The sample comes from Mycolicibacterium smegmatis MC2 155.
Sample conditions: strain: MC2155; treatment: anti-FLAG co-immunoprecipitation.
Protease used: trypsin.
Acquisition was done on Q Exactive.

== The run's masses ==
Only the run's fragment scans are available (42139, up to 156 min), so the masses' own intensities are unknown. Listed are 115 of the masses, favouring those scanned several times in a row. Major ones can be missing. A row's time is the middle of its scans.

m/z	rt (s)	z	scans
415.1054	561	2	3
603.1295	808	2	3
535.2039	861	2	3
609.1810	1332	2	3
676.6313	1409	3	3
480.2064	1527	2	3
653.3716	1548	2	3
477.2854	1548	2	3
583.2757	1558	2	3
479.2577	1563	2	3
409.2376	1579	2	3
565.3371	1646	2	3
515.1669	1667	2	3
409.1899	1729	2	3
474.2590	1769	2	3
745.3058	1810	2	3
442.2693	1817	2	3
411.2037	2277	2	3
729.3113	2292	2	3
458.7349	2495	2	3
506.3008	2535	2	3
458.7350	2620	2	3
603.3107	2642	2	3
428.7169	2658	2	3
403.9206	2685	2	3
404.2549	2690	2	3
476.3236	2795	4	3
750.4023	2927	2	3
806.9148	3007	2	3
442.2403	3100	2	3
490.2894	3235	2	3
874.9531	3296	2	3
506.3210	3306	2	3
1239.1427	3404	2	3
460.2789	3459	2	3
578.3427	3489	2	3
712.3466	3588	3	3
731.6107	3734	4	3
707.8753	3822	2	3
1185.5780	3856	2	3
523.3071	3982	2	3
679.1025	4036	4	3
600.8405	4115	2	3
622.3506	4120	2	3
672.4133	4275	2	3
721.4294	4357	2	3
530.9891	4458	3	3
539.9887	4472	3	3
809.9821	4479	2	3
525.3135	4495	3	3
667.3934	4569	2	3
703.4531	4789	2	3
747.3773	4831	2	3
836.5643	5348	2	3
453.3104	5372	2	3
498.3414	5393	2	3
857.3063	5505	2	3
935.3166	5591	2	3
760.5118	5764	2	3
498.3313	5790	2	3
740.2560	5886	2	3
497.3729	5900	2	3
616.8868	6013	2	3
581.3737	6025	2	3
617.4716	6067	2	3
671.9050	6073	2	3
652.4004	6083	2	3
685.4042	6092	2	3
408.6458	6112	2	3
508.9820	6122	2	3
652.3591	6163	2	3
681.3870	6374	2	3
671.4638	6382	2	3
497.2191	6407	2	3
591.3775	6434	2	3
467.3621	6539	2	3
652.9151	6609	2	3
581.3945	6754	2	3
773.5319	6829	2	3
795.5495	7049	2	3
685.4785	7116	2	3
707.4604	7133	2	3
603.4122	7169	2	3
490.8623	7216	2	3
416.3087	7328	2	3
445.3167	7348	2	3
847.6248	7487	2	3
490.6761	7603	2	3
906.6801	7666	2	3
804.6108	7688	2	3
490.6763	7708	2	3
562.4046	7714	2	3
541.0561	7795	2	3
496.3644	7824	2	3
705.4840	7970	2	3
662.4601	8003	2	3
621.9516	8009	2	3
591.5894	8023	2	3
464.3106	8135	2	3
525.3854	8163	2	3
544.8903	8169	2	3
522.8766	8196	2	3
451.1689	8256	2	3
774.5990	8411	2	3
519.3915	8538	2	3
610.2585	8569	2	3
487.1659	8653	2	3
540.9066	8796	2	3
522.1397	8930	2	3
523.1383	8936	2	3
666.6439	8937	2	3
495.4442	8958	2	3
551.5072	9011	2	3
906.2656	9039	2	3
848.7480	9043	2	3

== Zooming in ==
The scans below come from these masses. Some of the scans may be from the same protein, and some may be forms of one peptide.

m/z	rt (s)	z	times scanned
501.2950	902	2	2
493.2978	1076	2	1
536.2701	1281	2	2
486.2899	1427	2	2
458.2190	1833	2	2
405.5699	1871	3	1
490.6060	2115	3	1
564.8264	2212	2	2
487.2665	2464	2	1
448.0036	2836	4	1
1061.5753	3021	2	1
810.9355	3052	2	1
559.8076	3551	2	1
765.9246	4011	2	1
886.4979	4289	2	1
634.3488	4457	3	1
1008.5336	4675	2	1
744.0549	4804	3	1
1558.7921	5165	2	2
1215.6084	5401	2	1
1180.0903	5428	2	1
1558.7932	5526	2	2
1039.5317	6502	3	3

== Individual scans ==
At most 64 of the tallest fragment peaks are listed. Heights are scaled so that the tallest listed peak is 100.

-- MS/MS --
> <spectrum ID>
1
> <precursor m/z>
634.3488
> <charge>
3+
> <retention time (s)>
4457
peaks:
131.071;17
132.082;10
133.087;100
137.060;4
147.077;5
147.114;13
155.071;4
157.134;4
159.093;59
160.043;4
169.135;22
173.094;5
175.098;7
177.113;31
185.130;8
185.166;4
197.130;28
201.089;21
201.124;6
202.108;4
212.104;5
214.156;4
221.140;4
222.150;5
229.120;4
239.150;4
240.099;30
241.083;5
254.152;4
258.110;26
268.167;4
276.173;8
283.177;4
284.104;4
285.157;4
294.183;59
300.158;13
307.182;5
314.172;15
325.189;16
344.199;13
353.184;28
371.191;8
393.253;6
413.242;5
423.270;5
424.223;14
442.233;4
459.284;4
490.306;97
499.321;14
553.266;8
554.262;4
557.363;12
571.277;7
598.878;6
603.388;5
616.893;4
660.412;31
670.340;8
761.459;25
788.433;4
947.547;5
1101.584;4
Top candidate: EQIAEVLGNWTGIPVFK (99%)
Protein: ATP-dependent Clp protease ATP-binding subunit ClpC1 (clpC1, A0R574)
Fragment matches: y1 at 147.114; y2 at 294.183; y3 at 393.253; y3++ at 197.130; y4 at 490.306; y5 at 603.388; y6 at 660.412; y7 at 761.459; y8 at 947.547; b2 at 258.110; b3 at 371.191; b4 at 442.233; b5 at 571.277; b6 at 670.340; y2-H2O at 276.173; y10-NH3 at 1101.584; b2-H2O at 240.099; b2-NH3 at 241.083; b3-H2O at 353.184; b4-H2O at 424.223; b5-H2O at 553.266; int IA-CO at 157.134; int AE-CO at 173.094; int IA at 185.130; int AE at 201.089; int EV-CO at 201.124; int EV at 229.120; int GIP at 268.167; int LGN at 285.157; int AEV at 300.158; int IAE at 314.172; int PVF at 344.199; int IAEV at 413.242; imm W at 159.093

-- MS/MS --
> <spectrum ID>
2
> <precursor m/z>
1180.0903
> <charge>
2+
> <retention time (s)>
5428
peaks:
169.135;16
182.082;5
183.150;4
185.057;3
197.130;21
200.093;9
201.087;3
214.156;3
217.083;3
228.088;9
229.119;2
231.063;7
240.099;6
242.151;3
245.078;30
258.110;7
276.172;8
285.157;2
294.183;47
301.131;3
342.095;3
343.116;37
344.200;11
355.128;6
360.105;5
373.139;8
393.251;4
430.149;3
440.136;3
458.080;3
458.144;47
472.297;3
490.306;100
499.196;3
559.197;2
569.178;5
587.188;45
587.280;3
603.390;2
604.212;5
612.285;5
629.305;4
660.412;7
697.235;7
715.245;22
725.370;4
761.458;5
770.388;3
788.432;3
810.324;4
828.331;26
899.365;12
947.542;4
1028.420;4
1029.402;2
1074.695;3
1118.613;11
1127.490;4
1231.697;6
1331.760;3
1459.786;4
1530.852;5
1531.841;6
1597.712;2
Compared with scan 1, this peptide measures about 458.14 Da heavier. The peaks in common include that scan's y2, y3, y4, y5, y6, y7 and y8.
Top candidate: EVDDEQIAEVLGNWTGIPVFK (90%)
Protein: ATP-dependent Clp protease ATP-binding subunit ClpC1 (clpC1, A0R574)
Fragment matches: y2 at 294.183; y3 at 393.251; y4 at 490.306; y5 at 603.390; y6 at 660.412; y7 at 761.458; y8 at 947.542; y10 at 1118.613; y11 at 1231.697; y13 at 1459.786; y14 at 1530.852; b2 at 229.119; y2-H2O at 276.172; y4-H2O at 472.297; int LGN at 285.157; int DDE-H2O at 342.095; int PVF at 344.200; int DEQ-H2O at 355.128; int DDE at 360.105; int DEQ at 373.139

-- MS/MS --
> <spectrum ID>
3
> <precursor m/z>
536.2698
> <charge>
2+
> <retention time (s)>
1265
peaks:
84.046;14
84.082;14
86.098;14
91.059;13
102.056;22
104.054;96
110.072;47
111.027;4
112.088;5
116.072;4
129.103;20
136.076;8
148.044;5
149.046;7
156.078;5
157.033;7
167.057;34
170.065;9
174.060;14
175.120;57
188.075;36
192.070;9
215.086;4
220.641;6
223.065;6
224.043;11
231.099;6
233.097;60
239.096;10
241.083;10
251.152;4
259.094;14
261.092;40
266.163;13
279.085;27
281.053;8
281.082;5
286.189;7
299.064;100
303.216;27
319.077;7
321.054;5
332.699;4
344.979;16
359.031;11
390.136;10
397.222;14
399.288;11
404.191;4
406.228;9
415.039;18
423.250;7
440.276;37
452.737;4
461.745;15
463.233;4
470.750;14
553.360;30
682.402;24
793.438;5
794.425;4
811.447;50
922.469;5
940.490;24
Top candidate: MEEELHKR (99%)
Protein: ATP-dependent Clp protease ATP-binding subunit ClpC1 (clpC1, A0R574)
Fragment matches: y1 at 175.120; y2 at 303.216; y3 at 440.276; y4 at 553.360; y5 at 682.402; y6 at 811.447; y6++ at 406.228; y7 at 940.490; y7++ at 470.750; b2 at 261.092; b3 at 390.136; y2-NH3 at 286.189; y3-NH3 at 423.250; y5-H2O++ at 332.699; y6-H2O at 793.438; y6-NH3 at 794.425; y6-H2O++ at 397.222; y7-H2O++ at 461.745; a2 at 233.097; int EE-CO at 231.099; int EE-H2O at 241.083; int LH at 251.152; int EE at 259.094; int HK at 266.163; imm E-H2O at 84.046; imm K-NH3 at 84.082; imm L/I at 86.098; imm E at 102.056; imm M at 104.054; imm H at 110.072; imm R-NH3 at 112.088

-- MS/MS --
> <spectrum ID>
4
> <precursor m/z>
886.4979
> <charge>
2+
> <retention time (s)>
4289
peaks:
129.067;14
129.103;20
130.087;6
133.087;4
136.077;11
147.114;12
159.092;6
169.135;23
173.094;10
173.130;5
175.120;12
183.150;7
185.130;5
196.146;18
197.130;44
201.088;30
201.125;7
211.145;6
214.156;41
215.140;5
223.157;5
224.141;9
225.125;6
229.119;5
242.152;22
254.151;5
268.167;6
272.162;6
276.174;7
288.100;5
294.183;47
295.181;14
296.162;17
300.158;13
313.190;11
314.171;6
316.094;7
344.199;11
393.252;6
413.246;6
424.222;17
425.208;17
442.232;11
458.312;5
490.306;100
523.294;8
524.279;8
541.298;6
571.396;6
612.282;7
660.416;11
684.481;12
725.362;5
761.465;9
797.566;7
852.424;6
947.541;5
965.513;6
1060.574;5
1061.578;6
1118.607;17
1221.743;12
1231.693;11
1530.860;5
Against scan 1, this peptide measures about 129.04 Da lighter. Shared peaks include scan 1's y1, y2, y3, y4, y6, y7 and y8. Shifted by that mass: scan 1's b3 to 242.152 (b2 here), b4 to 313.190 (b3 here), b5 to 442.232 (b4 here), b6 to 541.298 (b5 here).
Top candidate: QIAEVLGNWTGIPVFK (99%)
Protein: ATP-dependent Clp protease ATP-binding subunit ClpC1 (clpC1, A0R574)
Fragment matches: y1 at 147.114; y2 at 294.183; y3 at 393.252; y4 at 490.306; y6 at 660.416; y7 at 761.465; y8 at 947.541; y9 at 1061.578; y10 at 1118.607; y11 at 1231.693; b2 at 242.152; b3 at 313.190; b4 at 442.232; b5 at 541.298; y1-H2O at 129.103; y1-NH3 at 130.087; y2-H2O at 276.174; b2-H2O at 224.141; b2-NH3 at 225.125; b3-H2O at 295.181; b3-NH3 at 296.162; b4-H2O at 424.222; b4-NH3 at 425.208; b5-H2O at 523.294; b5-NH3 at 524.279; a2 at 214.156; int PV-CO at 169.135; int AE-CO at 173.094; int IP-CO at 183.150; int IA at 185.130; int PV at 197.130; int AE at 201.088; int EV-CO at 201.125; int IP at 211.145; int EV at 229.119; int TGI-H2O at 254.151; int GIP at 268.167; int TGI at 272.162; int AEV at 300.158; int IAE at 314.171; int PVF at 344.199; imm W at 159.092

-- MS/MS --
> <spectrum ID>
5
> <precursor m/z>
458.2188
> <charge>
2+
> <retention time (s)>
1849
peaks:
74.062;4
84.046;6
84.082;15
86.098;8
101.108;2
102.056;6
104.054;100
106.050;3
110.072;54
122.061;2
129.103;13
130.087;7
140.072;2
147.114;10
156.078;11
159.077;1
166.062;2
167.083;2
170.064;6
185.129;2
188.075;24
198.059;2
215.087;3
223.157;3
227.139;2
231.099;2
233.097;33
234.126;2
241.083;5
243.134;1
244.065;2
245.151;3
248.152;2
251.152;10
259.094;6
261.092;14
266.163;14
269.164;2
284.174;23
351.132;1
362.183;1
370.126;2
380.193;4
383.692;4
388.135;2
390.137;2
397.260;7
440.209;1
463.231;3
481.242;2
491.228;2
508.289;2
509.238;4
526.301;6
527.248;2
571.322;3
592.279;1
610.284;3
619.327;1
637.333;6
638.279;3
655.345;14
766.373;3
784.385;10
Relative to scan 3, this peptide measures about 156.10 Da lighter. The peaks in common include scan 3's b2 and b3. Shifted by that mass: that scan's y2 to 147.114 (y1 here), y3 to 284.174 (y2 here), y4 to 397.260 (y3 here), y5 to 526.301 (y4 here), y6 to 655.345 (y5 here).
Top candidate: MEEELHK (99%)
Protein: ATP-dependent Clp protease ATP-binding subunit ClpC1 (clpC1, A0R574)
Fragment matches: y1 at 147.114; y2 at 284.174; y3 at 397.260; y4 at 526.301; y5 at 655.345; y6 at 784.385; b2 at 261.092; b3 at 390.137; y1-H2O at 129.103; y1-NH3 at 130.087; y2-H2O at 266.163; y4-H2O at 508.289; y5-H2O at 637.333; y6-H2O at 766.373; y6-H2O++ at 383.692; a2 at 233.097; int LH-CO at 223.157; int EE-CO at 231.099; int EE-H2O at 241.083; int EL at 243.134; int LH at 251.152; int EE at 259.094; int ELH-H2O at 362.183; int EEE-H2O at 370.126; int ELH at 380.193; int EEE at 388.135; int EELH at 509.238; imm E-H2O at 84.046; imm K-NH3 at 84.082; imm L/I at 86.098; imm K at 101.108; imm E at 102.056; imm M at 104.054; imm H at 110.072

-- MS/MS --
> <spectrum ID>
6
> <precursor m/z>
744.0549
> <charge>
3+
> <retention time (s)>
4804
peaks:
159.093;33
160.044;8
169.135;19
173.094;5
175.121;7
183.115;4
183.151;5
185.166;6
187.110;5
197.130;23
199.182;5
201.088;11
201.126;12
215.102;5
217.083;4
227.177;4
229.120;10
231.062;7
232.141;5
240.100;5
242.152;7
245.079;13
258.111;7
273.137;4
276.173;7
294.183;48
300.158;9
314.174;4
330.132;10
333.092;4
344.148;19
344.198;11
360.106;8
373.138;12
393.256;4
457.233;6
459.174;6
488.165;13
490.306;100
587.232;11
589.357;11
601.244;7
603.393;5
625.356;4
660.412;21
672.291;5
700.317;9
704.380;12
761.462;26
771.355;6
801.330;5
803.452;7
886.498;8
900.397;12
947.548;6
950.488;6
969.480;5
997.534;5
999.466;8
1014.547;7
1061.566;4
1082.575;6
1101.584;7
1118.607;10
Compared with scan 2, this peptide measures about 129.02 Da lighter. Recurring here: that scan's y2, y3, y4, y5, y6, y7, y8 and y10.
Top candidate: VDDEQIAEVLGNWTGIPVFK (99%)
Protein: ATP-dependent Clp protease ATP-binding subunit ClpC1 (clpC1, A0R574)
Fragment matches: y2 at 294.183; y3 at 393.256; y3++ at 197.130; y4 at 490.306; y5 at 603.393; y6 at 660.412; y7 at 761.462; y8 at 947.548; y10 at 1118.607; y16++ at 886.498; b2 at 215.102; b3 at 330.132; b4 at 459.174; b5 at 587.232; b6 at 700.317; b7 at 771.355; b8 at 900.397; b9 at 999.466; y2-H2O at 276.173; y10-NH3 at 1101.584; a2 at 187.110; int AE-CO at 173.094; int AE at 201.088; int EV-CO at 201.126; int DE-CO at 217.083; int EV at 229.120; int DD at 231.062; int EQ-H2O at 240.100; int QI at 242.152; int DE at 245.079; int EQ at 258.111; int AEV at 300.158; int IAE at 314.174; int PVF at 344.198; int DDE at 360.106; int DEQ at 373.138; int DDEQ at 488.165; imm W at 159.093

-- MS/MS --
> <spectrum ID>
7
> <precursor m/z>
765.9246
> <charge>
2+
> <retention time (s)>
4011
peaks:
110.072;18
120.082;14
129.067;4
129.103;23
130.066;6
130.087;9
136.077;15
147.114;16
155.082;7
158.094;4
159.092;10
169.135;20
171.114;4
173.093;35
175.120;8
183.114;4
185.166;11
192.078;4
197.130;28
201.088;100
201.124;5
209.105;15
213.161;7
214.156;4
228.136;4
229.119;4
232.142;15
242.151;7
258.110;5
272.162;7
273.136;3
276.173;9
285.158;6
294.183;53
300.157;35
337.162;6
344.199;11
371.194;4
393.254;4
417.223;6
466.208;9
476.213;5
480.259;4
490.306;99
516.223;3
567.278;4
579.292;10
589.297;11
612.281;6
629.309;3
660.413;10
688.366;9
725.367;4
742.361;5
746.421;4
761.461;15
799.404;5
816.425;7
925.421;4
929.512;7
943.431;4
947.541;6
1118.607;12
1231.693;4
Against scan 4, this peptide measures about 241.15 Da lighter. The peaks in common include that scan's y2, y3, y4, y6, y7, y8, y10 and y11. Moved by the same mass: scan 4's b4 to 201.088 (b2 here), b5 to 300.157 (b3 here).
Top candidate: AEVLGNWTGIPVFK (99%)
Protein: ATP-dependent Clp protease ATP-binding subunit ClpC1 (clpC1, A0R574)
Fragment matches: y1 at 147.114; y2 at 294.183; y3 at 393.254; y4 at 490.306; y6 at 660.413; y7 at 761.461; y8 at 947.541; y10 at 1118.607; y11 at 1231.693; b2 at 201.088; b3 at 300.157; y1-H2O at 129.103; y1-NH3 at 130.087; y2-H2O at 276.173; b6-NH3 at 567.278; a2 at 173.093; a3 at 272.162; int PV-CO at 169.135; int LG at 171.114; int VL-CO at 185.166; int PV at 197.130; int EV-CO at 201.124; int VL at 213.161; int EV at 229.119; int LGN at 285.158; int PVF at 344.199; imm F at 120.082; imm W at 159.092

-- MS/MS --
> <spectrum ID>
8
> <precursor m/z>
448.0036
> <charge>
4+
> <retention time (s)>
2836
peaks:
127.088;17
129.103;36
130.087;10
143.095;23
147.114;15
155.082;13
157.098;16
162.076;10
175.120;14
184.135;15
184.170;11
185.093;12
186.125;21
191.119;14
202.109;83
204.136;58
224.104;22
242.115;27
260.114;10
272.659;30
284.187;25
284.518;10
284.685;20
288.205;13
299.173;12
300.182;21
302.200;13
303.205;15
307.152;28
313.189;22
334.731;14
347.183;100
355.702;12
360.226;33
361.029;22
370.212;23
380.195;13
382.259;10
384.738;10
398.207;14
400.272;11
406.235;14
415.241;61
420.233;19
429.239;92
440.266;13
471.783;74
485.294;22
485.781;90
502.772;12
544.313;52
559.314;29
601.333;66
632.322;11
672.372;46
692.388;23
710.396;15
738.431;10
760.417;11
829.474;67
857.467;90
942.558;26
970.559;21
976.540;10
Top candidate: PKRPSGSFIFAGPSGVGK (99%)
Protein: ATP-dependent Clp protease ATP-binding subunit ClpC1 (clpC1, A0R574)
Fragment matches: y1 at 147.114; y2 at 204.136; y3 at 303.205; y4 at 360.226; y6 at 544.313; y6++ at 272.659; y7 at 601.333; y8 at 672.372; b3 at 382.259; b7 at 710.396; b7++ at 355.702; b8 at 857.467; b8++ at 429.239; b9 at 970.559; b9++ at 485.781; b10++ at 559.314; y1-H2O at 129.103; y1-NH3 at 130.087; y2-H2O at 186.125; b7-H2O at 692.388; b8-H2O++ at 420.233; a8 at 829.474; a9 at 942.558; int GP-CO at 127.088; int GP at 155.082; int GV at 157.098; int PS at 185.093; int PSG-H2O at 224.104; int PSG at 242.115; int PSGVG at 398.207

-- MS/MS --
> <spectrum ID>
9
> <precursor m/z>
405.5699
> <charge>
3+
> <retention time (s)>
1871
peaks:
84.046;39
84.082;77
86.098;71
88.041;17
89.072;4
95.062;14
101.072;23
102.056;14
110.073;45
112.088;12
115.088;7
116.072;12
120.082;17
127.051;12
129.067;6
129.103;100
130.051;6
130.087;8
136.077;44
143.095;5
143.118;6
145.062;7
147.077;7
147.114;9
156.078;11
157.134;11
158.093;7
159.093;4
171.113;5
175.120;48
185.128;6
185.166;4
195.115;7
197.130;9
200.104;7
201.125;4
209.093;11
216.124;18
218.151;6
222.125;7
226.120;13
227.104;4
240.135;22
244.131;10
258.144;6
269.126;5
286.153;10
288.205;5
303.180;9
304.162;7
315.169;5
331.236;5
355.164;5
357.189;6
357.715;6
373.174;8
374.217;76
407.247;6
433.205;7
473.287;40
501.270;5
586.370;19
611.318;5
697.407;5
Top candidate: DKEKQLVAQR (99%)
Protein: ATP-dependent Clp protease ATP-binding subunit ClpC1 (clpC1, A0R574)
Fragment matches: y1 at 175.120; y2 at 303.180; y3 at 374.217; y4 at 473.287; y5 at 586.370; y6++ at 357.715; b2 at 244.131; b3 at 373.174; b4 at 501.270; b5++ at 315.169; y1-NH3 at 158.093; y2-NH3 at 286.153; y3-NH3 at 357.189; y6-NH3 at 697.407; b2-H2O at 226.120; b2-NH3 at 227.104; b3-H2O at 355.164; b5-H2O at 611.318; a1 at 88.041; imm E-H2O at 84.046; imm K-NH3 at 84.082; imm L/I at 86.098; imm Q at 101.072; imm E at 102.056; imm R-NH3 at 112.088

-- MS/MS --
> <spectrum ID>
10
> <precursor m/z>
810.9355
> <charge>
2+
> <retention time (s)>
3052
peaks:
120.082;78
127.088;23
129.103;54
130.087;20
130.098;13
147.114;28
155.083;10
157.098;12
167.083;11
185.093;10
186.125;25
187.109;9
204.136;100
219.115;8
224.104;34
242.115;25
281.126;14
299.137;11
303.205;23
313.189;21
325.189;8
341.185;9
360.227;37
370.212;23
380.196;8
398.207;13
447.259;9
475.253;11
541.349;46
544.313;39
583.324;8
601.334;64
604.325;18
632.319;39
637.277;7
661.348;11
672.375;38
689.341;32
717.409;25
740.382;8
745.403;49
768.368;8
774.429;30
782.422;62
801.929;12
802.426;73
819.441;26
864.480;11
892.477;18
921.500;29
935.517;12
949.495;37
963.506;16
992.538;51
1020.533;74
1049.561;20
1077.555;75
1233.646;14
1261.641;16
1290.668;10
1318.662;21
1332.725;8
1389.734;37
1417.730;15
Top candidate: (cam)-RPSGSFIFAGPSGVGK (50%)
Protein: ATP-dependent Clp protease ATP-binding subunit ClpC1 (clpC1, A0R574), if the peptide is right
Fragment matches: y1 at 147.114; y2 at 204.136; y3 at 303.205; y4 at 360.227; y5 at 447.259; y6 at 544.313; y7 at 601.334; y8 at 672.375; y9 at 819.441; b6 at 689.341; b7 at 802.426; b8 at 949.495; b8++ at 475.253; b9 at 1020.533; b10 at 1077.555; b12 at 1261.641; b13 at 1318.662; b14 at 1417.730; y1-H2O at 129.103; y1-NH3 at 130.087; y2-H2O at 186.125; y2-NH3 at 187.109; y7-H2O at 583.324; y15-H2O at 1389.734; a6 at 661.348; a7 at 774.429; a8 at 921.500; a9 at 992.538; a10 at 1049.561; a12 at 1233.646; a13 at 1290.668; precursor-H2O++ at 801.929; int GP-CO at 127.088; int GP at 155.083; int GV at 157.098; int PS-H2O at 167.083; int PS at 185.093; int FA at 219.115; int PSG-H2O at 224.104; int PSG at 242.115; int GPSG at 299.137; int PSGV at 341.185; int PSGVG at 398.207; imm F at 120.082

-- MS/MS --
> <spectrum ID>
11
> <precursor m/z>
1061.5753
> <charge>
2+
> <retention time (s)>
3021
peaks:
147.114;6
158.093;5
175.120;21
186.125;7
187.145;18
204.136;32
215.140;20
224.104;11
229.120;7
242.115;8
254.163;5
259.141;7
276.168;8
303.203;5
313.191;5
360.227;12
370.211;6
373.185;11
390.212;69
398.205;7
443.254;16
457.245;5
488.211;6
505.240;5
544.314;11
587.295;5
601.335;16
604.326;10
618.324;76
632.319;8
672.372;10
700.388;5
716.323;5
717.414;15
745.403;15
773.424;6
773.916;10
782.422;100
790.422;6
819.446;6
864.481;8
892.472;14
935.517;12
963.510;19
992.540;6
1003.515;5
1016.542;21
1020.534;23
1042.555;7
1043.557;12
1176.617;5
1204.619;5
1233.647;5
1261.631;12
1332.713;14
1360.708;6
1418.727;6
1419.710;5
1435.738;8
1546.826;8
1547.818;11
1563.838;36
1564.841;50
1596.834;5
Top candidate: RPSGSFIFAGPSGVGKTELSK (90%)
Protein: ATP-dependent Clp protease ATP-binding subunit ClpC1 (clpC1, A0R574)
Fragment matches: y1 at 147.114; y16++ at 819.446; b2 at 254.163; b6 at 632.319; b7 at 745.403; b8 at 892.472; b9 at 963.510; b10 at 1020.534; b12 at 1204.619; b13 at 1261.631; b14 at 1360.708; b16++ at 773.424; a6 at 604.326; a8 at 864.481; a9 at 935.517; a10 at 992.540; a12 at 1176.617; a13 at 1233.647; a14 at 1332.713

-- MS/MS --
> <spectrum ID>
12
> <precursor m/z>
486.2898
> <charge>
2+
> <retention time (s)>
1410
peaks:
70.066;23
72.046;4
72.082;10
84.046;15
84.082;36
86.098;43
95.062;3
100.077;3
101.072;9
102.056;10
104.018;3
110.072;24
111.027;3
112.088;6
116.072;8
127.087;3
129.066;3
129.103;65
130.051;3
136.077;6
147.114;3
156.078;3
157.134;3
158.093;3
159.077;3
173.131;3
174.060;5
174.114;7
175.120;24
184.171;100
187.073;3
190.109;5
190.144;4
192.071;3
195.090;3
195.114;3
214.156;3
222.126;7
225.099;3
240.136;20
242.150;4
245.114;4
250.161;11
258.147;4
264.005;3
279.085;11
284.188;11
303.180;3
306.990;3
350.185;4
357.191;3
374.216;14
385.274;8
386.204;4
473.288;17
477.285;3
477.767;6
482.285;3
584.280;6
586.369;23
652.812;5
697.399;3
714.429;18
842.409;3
Compared with scan 9, the neutral mass is about 243.12 Da lighter. Shared peaks include that scan's y1, y2, y3, y4 and y5. Shifted by that mass: that scan's b4 to 258.147 (b2 here).
Top candidate: EKQLVAQR (99%)
Protein: ATP-dependent Clp protease ATP-binding subunit ClpC1 (clpC1, A0R574)
Fragment matches: y1 at 175.120; y2 at 303.180; y3 at 374.216; y4 at 473.288; y5 at 586.369; y6 at 714.429; b2 at 258.147; b3 at 386.204; y1-NH3 at 158.093; y3-NH3 at 357.191; y6-NH3 at 697.399; b2-H2O at 240.136; a1 at 102.056; precursor-H2O++ at 477.285; imm V at 72.082; imm E-H2O at 84.046; imm K-NH3 at 84.082; imm L/I at 86.098; imm Q at 101.072; imm R-NH3 at 112.088

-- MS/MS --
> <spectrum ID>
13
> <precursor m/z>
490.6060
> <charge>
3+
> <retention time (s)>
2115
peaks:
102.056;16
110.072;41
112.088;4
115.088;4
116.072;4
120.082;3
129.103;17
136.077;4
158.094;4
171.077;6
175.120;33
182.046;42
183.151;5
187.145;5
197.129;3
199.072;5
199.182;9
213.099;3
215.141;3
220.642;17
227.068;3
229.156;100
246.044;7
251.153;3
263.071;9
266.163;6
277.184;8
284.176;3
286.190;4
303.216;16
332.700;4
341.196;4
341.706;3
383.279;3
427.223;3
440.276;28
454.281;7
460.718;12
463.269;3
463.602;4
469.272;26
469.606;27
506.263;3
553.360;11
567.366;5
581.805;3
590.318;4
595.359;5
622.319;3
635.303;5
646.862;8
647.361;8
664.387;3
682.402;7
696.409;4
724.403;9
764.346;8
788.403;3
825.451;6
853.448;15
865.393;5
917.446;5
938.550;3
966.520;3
Relative to scan 3, this peptide measures about 398.27 Da heavier. Shared peaks include that scan's y1, y2, y3, y4 and y5. Shifted by that mass: that scan's b3 to 788.403 (b6 here).
Top candidate: LLRM(ox)EEELHKR (99%)
Protein: ATP-dependent Clp protease ATP-binding subunit ClpC1 (clpC1, A0R574)
Fragment matches: y1 at 175.120; y2 at 303.216; y3 at 440.276; y3++ at 220.642; y4 at 553.360; y4++ at 277.184; y5 at 682.402; y5++ at 341.706; y9++ at 622.319; b3 at 383.279; b6 at 788.403; b7 at 917.446; y1-NH3 at 158.094; y2-NH3 at 286.190; y5-H2O at 664.387; y5-H2O++ at 332.700; y9-CH4SO++ at 590.318; b5-CH4SO at 595.359; b6-CH4SO at 724.403; b7-CH4SO at 853.448; a2 at 199.182; precursor-CH4SO+++ at 469.272; imm E at 102.056; imm H at 110.072; imm R-NH3 at 112.088; precursor-CH4SO+++ isotope at 469.606

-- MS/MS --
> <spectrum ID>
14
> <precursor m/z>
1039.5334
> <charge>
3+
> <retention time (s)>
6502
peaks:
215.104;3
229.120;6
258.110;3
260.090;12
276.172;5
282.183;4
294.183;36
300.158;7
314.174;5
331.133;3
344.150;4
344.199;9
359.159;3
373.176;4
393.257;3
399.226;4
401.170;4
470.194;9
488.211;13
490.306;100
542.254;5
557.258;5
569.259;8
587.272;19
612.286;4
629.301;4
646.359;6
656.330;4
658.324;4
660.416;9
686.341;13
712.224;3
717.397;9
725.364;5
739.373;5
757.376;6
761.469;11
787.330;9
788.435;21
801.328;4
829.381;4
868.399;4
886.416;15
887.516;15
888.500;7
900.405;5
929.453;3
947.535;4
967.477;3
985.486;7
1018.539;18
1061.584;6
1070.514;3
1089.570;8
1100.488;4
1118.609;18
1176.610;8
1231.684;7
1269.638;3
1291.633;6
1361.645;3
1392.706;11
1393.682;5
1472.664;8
Top candidate: SGDLDVVAEVDDEQIAEVLGNWTGIPVFK as its M+1 isotope (98%)
Protein: ATP-dependent Clp protease ATP-binding subunit ClpC1 (clpC1, A0R574)
Fragment matches: y2 at 294.183; y3 at 393.257; y4 at 490.306; y6 at 660.416; y7 at 761.469; y8 at 947.535; y9 at 1061.584; y10 at 1118.609; y11 at 1231.684; b3 at 260.090; b4 at 373.176; b5 at 488.211; b6 at 587.272; b7 at 686.341; b8 at 757.376; b9 at 886.416; b10 at 985.486; b14 at 1472.664; y2-H2O at 276.172; b5-H2O at 470.194; b6-H2O at 569.259; b8-H2O at 739.373; b9-H2O at 868.399; b10-H2O at 967.477; int DV at 215.104; int DL at 229.120; int EQ at 258.110; int VAE at 300.158; int DVV at 314.174; int DLD at 344.150; int PVF at 344.199; int VVAE at 399.226; int GDLD at 401.170

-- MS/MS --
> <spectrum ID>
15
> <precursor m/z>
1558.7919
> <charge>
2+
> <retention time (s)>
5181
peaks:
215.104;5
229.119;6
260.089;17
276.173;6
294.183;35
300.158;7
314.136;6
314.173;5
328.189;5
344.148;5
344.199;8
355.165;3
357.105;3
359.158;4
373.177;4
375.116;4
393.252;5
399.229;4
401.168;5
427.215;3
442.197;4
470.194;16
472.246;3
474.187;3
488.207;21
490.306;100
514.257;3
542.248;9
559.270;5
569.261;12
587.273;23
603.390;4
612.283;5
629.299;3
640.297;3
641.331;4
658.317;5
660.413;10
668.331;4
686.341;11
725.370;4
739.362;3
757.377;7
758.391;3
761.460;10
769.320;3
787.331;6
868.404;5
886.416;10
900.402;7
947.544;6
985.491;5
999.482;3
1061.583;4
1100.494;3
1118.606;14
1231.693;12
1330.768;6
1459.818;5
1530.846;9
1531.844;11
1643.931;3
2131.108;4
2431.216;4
Top candidate: SGDLDVVAEVDDEQIAEVLGNWTGIPVFK as its M+1 isotope (99%)
Protein: ATP-dependent Clp protease ATP-binding subunit ClpC1 (clpC1, A0R574)
Fragment matches: y2 at 294.183; y3 at 393.252; y4 at 490.306; y5 at 603.390; y6 at 660.413; y7 at 761.460; y8 at 947.544; y9 at 1061.583; y10 at 1118.606; y11 at 1231.693; y12 at 1330.768; y13 at 1459.818; y14 at 1530.846; y15 at 1643.931; y19 at 2131.108; b3 at 260.089; b4 at 373.177; b5 at 488.207; b6 at 587.273; b7 at 686.341; b8 at 757.377; b9 at 886.416; b10 at 985.491; y2-H2O at 276.173; b4-H2O at 355.165; b5-H2O at 470.194; b6-H2O at 569.261; b7-H2O at 668.331; b8-H2O at 739.362; b9-H2O at 868.404; int DV at 215.104; int DL at 229.119; int VAE at 300.158; int DVV at 314.173; int LDV at 328.189; int DLD at 344.148; int PVF at 344.199; int VVAE at 399.229; int GDLD at 401.168; y14 isotope at 1531.844

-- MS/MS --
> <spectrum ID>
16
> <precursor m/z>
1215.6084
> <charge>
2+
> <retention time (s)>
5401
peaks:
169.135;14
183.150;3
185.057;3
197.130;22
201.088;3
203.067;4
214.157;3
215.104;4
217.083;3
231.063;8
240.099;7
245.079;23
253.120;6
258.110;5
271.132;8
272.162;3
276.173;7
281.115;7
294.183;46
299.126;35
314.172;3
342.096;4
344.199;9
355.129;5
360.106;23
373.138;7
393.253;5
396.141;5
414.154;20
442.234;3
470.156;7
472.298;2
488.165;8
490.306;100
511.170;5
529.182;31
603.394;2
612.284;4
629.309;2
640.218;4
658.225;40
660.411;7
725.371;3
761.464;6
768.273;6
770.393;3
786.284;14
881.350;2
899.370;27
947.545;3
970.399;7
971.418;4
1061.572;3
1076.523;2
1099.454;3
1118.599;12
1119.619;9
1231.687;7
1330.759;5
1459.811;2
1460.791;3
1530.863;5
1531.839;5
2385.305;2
Relative to scan 2, the neutral mass is about 71.04 Da heavier. The peaks in common include that scan's y5, y6, y7, y8, y10, y11, y13 and y14.
Top candidate: AEVDDEQIAEVLGNWTGIPVFK (90%)
Protein: ATP-dependent Clp protease ATP-binding subunit ClpC1 (clpC1, A0R574)
Fragment matches: y2 at 294.183; y3 at 393.253; y4 at 490.306; y5 at 603.394; y6 at 660.411; y7 at 761.464; y8 at 947.545; y9 at 1061.572; y10 at 1118.599; y11 at 1231.687; y12 at 1330.759; y13 at 1459.811; y14 at 1530.863; b2 at 201.088; b9 at 971.418; y2-H2O at 276.173; y4-H2O at 472.298; a3 at 272.162; int IAE at 314.172; int DDE-H2O at 342.096; int PVF at 344.199; int DEQ-H2O at 355.129; int DDE at 360.106; int DEQ at 373.138; int EQIA at 442.234; int DDEQ at 488.165

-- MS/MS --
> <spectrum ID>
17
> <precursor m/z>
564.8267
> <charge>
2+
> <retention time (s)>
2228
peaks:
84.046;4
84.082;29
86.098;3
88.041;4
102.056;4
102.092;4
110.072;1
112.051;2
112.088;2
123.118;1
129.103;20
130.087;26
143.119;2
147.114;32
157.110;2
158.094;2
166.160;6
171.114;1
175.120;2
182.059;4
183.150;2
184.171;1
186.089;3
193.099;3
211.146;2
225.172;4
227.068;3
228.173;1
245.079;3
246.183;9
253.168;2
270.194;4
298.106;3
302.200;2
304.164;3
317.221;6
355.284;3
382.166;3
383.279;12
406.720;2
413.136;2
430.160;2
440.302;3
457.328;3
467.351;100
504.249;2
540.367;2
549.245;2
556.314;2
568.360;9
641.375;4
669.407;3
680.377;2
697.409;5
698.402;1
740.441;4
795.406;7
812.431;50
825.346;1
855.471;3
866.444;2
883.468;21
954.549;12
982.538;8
Top candidate: RIIGQEDAVK (99%)
Protein: ATP-dependent Clp protease ATP-binding subunit ClpC1 (clpC1, A0R574)
Fragment matches: y1 at 147.114; y2 at 246.183; y3 at 317.221; b2 at 270.194; b3 at 383.279; b4 at 440.302; b5 at 568.360; b6 at 697.409; b7 at 812.431; b7++ at 406.720; b8 at 883.468; b9 at 982.538; y1-H2O at 129.103; y1-NH3 at 130.087; y2-H2O at 228.173; b2-NH3 at 253.168; b6-NH3 at 680.377; b7-NH3 at 795.406; b8-NH3 at 866.444; a3 at 355.284; a5 at 540.367; a6 at 669.407; a8 at 855.471; a9 at 954.549; precursor-NH3++ at 556.314; int IG-CO at 143.119; int GQ-CO at 158.094; int IG at 171.114; int GQ at 186.089; int ED-H2O at 227.068; int ED at 245.079; int GQED at 430.160; imm E-H2O at 84.046; imm K-NH3 at 84.082; imm L/I at 86.098; imm D at 88.041; imm E at 102.056; imm R-NH3 at 112.088

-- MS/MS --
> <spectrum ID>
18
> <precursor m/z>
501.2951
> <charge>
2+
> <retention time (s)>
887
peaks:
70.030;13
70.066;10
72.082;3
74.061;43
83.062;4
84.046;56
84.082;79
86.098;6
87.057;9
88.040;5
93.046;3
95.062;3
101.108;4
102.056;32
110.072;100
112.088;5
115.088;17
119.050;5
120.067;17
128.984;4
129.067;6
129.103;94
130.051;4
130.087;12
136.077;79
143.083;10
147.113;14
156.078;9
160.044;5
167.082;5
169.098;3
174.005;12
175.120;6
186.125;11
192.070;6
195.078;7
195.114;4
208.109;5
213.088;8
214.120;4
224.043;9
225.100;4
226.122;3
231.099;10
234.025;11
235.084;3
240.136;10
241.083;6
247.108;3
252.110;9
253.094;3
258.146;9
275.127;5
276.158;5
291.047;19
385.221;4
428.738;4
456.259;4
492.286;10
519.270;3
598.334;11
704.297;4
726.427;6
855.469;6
Top candidate: AAALRDKEK (90%)
Protein: ATP-dependent Clp protease ATP-binding subunit ClpC1 (clpC1, A0R574)
Fragment matches: y1 at 147.113; y2 at 276.158; y4 at 519.270; b2 at 143.083; b3 at 214.120; b6 at 598.334; b7 at 726.427; b8 at 855.469; y1-H2O at 129.103; y1-NH3 at 130.087; y2-H2O at 258.146; a2 at 115.088; a3 at 186.125; precursor-H2O++ at 492.286; imm E-H2O at 84.046; imm K-NH3 at 84.082; imm L/I at 86.098; imm D at 88.040; imm K at 101.108; imm E at 102.056; imm R-NH3 at 112.088

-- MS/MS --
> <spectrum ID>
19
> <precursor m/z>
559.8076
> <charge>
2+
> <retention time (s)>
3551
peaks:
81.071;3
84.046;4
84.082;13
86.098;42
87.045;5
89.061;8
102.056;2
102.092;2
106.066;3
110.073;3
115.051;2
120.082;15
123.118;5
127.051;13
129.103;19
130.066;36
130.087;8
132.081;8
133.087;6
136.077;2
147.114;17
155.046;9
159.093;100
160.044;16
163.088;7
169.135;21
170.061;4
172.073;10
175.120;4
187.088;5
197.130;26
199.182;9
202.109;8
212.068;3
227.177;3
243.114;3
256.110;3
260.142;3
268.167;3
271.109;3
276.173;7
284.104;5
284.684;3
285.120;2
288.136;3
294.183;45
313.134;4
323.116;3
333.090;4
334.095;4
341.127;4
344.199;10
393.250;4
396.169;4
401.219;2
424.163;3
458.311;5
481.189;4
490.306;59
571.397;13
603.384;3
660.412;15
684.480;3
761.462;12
Relative to scan 7, this peptide measures about 412.23 Da lighter. The peaks in common include scan 7's y1, y2, y3, y4, y6 and y7.
Top candidate: GNWTGIPVFK (99%)
Protein: ATP-dependent Clp protease ATP-binding subunit ClpC1 (clpC1, A0R574)
Fragment matches: y1 at 147.114; y2 at 294.183; y3 at 393.250; y4 at 490.306; y5 at 603.384; y6 at 660.412; y7 at 761.462; b2 at 172.073; y1-H2O at 129.103; y1-NH3 at 130.087; y2-H2O at 276.173; b2-NH3 at 155.046; b3-NH3 at 341.127; int PV-CO at 169.135; int PV at 197.130; int WT-CO at 260.142; int GIP at 268.167; int WT at 288.136; int PVF at 344.199; imm K-NH3 at 84.082; imm L/I at 86.098; imm F at 120.082; imm W at 159.093

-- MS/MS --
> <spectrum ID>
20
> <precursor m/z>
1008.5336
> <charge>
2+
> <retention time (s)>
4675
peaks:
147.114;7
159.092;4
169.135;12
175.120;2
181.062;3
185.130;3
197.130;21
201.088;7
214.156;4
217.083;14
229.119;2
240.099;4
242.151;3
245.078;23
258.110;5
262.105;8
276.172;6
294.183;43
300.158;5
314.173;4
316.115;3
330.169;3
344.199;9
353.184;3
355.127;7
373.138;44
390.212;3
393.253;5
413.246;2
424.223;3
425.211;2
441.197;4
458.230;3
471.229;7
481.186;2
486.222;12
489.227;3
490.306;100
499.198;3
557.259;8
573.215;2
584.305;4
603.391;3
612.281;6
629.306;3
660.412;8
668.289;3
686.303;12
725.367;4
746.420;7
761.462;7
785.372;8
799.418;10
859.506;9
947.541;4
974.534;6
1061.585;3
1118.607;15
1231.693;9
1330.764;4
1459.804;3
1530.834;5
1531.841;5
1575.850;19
Against scan 1, this peptide measures about 115.03 Da heavier. The peaks in common include scan 1's y1, y2, y3, y4, y5, y6, y7 and y8. Shifted by that mass: scan 1's b2 to 373.138 (b3 here), b3 to 486.222 (b4 here), b4 to 557.259 (b5 here), b5 to 686.303 (b6 here), b6 to 785.372 (b7 here).
Top candidate: DEQIAEVLGNWTGIPVFK (99%)
Protein: ATP-dependent Clp protease ATP-binding subunit ClpC1 (clpC1, A0R574)
Fragment matches: y1 at 147.114; y2 at 294.183; y3 at 393.253; y4 at 490.306; y5 at 603.391; y6 at 660.412; y7 at 761.462; y8 at 947.541; y9 at 1061.585; y10 at 1118.607; y11 at 1231.693; y12 at 1330.764; y13 at 1459.804; y14 at 1530.834; b2 at 245.078; b3 at 373.138; b4 at 486.222; b5 at 557.259; b6 at 686.303; b7 at 785.372; y2-H2O at 276.172; b3-H2O at 355.127; b6-H2O at 668.289; a2 at 217.083; a4 at 458.230; int PV-CO at 169.135; int IA at 185.130; int PV at 197.130; int AE at 201.088; int QI-CO at 214.156; int EV at 229.119; int EQ-H2O at 240.099; int QI at 242.151; int EQ at 258.110; int AEV at 300.158; int IAE at 314.173; int PVF at 344.199; imm W at 159.092; y14 isotope at 1531.841

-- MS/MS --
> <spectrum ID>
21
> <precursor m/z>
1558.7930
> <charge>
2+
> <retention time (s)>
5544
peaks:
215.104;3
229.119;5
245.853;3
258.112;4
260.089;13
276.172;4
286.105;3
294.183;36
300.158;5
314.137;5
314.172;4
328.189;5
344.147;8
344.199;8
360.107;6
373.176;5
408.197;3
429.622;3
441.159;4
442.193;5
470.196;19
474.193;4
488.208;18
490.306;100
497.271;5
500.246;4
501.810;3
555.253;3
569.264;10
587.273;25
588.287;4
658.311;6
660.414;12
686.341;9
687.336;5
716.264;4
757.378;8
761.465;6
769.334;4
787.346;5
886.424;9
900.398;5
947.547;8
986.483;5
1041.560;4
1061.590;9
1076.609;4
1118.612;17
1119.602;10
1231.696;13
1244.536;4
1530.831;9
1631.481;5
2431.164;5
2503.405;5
Top candidate: SGDLDVVAEVDDEQIAEVLGNWTGIPVFK as its M+1 isotope (99%)
Protein: ATP-dependent Clp protease ATP-binding subunit ClpC1 (clpC1, A0R574)
Fragment matches: y2 at 294.183; y4 at 490.306; y6 at 660.414; y7 at 761.465; y8 at 947.547; y9 at 1061.590; y10 at 1118.612; y11 at 1231.696; y14 at 1530.831; b3 at 260.089; b4 at 373.176; b5 at 488.208; b6 at 587.273; b7 at 686.341; b8 at 757.378; b9 at 886.424; y2-H2O at 276.172; b5-H2O at 470.196; b6-H2O at 569.264; int DV at 215.104; int DL at 229.119; int EQ at 258.112; int VAE at 300.158; int DVV at 314.172; int LDV at 328.189; int DLD at 344.147; int PVF at 344.199; int DDE at 360.107

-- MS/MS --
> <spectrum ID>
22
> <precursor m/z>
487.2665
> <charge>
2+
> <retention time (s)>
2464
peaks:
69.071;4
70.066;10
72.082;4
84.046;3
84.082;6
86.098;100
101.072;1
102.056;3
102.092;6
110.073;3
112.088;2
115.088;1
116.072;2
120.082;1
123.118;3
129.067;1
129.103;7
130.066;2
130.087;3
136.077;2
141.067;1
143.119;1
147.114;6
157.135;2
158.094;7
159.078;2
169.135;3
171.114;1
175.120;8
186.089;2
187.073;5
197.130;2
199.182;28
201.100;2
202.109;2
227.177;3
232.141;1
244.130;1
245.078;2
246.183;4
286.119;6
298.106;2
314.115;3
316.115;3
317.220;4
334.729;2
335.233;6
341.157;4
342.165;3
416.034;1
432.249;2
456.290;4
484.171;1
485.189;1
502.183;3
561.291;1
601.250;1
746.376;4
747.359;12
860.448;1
Against scan 17, the neutral mass is about 155.12 Da lighter. The peaks in common include scan 17's y1, y2 and y3.
Top candidate: IIGQ(deam)EDAVK (90%)
Protein: ATP-dependent Clp protease ATP-binding subunit ClpC1 (clpC1, A0R574)
Fragment matches: y1 at 147.114; y2 at 246.183; y3 at 317.220; y4 at 432.249; y5 at 561.291; y7 at 747.359; y8 at 860.448; b2 at 227.177; y1-H2O at 129.103; y1-NH3 at 130.087; a2 at 199.182; int IG-CO at 143.119; int GQ(deam)-CO at 159.078; int IG at 171.114; int GQ(deam) at 187.073; int ED at 245.078; int GQ(deam)E-H2O at 298.106; int GQ(deam)E at 316.115; imm V at 72.082; imm E-H2O at 84.046; imm K-NH3 at 84.082; imm L/I at 86.098; imm E at 102.056

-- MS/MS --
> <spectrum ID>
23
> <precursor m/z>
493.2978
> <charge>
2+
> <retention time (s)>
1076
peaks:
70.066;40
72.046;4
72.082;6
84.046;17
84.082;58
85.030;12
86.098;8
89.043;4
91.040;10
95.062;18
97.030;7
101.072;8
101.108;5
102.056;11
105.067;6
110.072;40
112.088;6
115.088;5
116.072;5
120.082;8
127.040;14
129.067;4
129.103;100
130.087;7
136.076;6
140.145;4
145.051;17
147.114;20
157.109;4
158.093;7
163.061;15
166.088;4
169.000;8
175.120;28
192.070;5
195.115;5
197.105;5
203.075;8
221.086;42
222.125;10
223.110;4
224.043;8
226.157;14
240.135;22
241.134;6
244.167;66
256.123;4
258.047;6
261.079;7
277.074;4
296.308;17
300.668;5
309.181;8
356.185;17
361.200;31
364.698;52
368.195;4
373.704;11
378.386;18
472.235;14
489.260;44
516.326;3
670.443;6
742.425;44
Top candidate: TRAGLKDPK (85%)
Protein: ATP-dependent Clp protease ATP-binding subunit ClpC1 (clpC1, A0R574)
Fragment matches: y1 at 147.114; y2 at 244.167; b7 at 742.425; y1-H2O at 129.103; y1-NH3 at 130.087; y2-H2O at 226.157; b2-NH3 at 241.134; imm P at 70.066; imm K-NH3 at 84.082; imm L/I at 86.098; imm K at 101.108; imm R-NH3 at 112.088

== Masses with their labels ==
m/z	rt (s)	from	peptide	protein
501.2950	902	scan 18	AAALRDKEK	clpC1
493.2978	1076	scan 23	TRAGLKDPK	clpC1
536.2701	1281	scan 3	MEEELHKR	clpC1
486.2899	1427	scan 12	EKQLVAQR	clpC1
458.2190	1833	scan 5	MEEELHK	clpC1
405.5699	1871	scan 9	DKEKQLVAQR	clpC1
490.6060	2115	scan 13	LLRM(ox)EEELHKR	clpC1
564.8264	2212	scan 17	RIIGQEDAVK	clpC1
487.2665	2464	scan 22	IIGQ(deam)EDAVK	clpC1
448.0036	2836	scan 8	PKRPSGSFIFAGPSGVGK	clpC1
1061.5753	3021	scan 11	RPSGSFIFAGPSGVGKTELSK	clpC1
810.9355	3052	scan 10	(cam)-RPSGSFIFAGPSGVGK (only a guess)	clpC1, if the peptide is right
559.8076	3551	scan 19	GNWTGIPVFK	clpC1
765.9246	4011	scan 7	AEVLGNWTGIPVFK	clpC1
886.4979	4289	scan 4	QIAEVLGNWTGIPVFK	clpC1
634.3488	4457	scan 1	EQIAEVLGNWTGIPVFK	clpC1
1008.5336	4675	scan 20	DEQIAEVLGNWTGIPVFK	clpC1
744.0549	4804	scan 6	VDDEQIAEVLGNWTGIPVFK	clpC1
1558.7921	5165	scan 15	SGDLDVVAEVDDEQIAEVLGNWTGIPVFK as its M+1 isotope	clpC1
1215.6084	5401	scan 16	AEVDDEQIAEVLGNWTGIPVFK	clpC1
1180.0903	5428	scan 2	EVDDEQIAEVLGNWTGIPVFK	clpC1
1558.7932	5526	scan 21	SGDLDVVAEVDDEQIAEVLGNWTGIPVFK as its M+1 isotope	clpC1
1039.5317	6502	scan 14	SGDLDVVAEVDDEQIAEVLGNWTGIPVFK as its M+1 isotope	clpC1

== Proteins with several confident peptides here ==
- Scans 1, 2, 3, 4, 5, 6, 7, 8, 9, 11, 12, 13, 14, 15, 16, 17, 18, 19, 20, 21, 22 and 23: 20 peptides of ATP-dependent Clp protease ATP-binding subunit ClpC1 (clpC1, A0R574). These scans cover residues 447-461, 470-498, 507-526 and 535-564 of its 848 residues. Scan 10 may belong here too.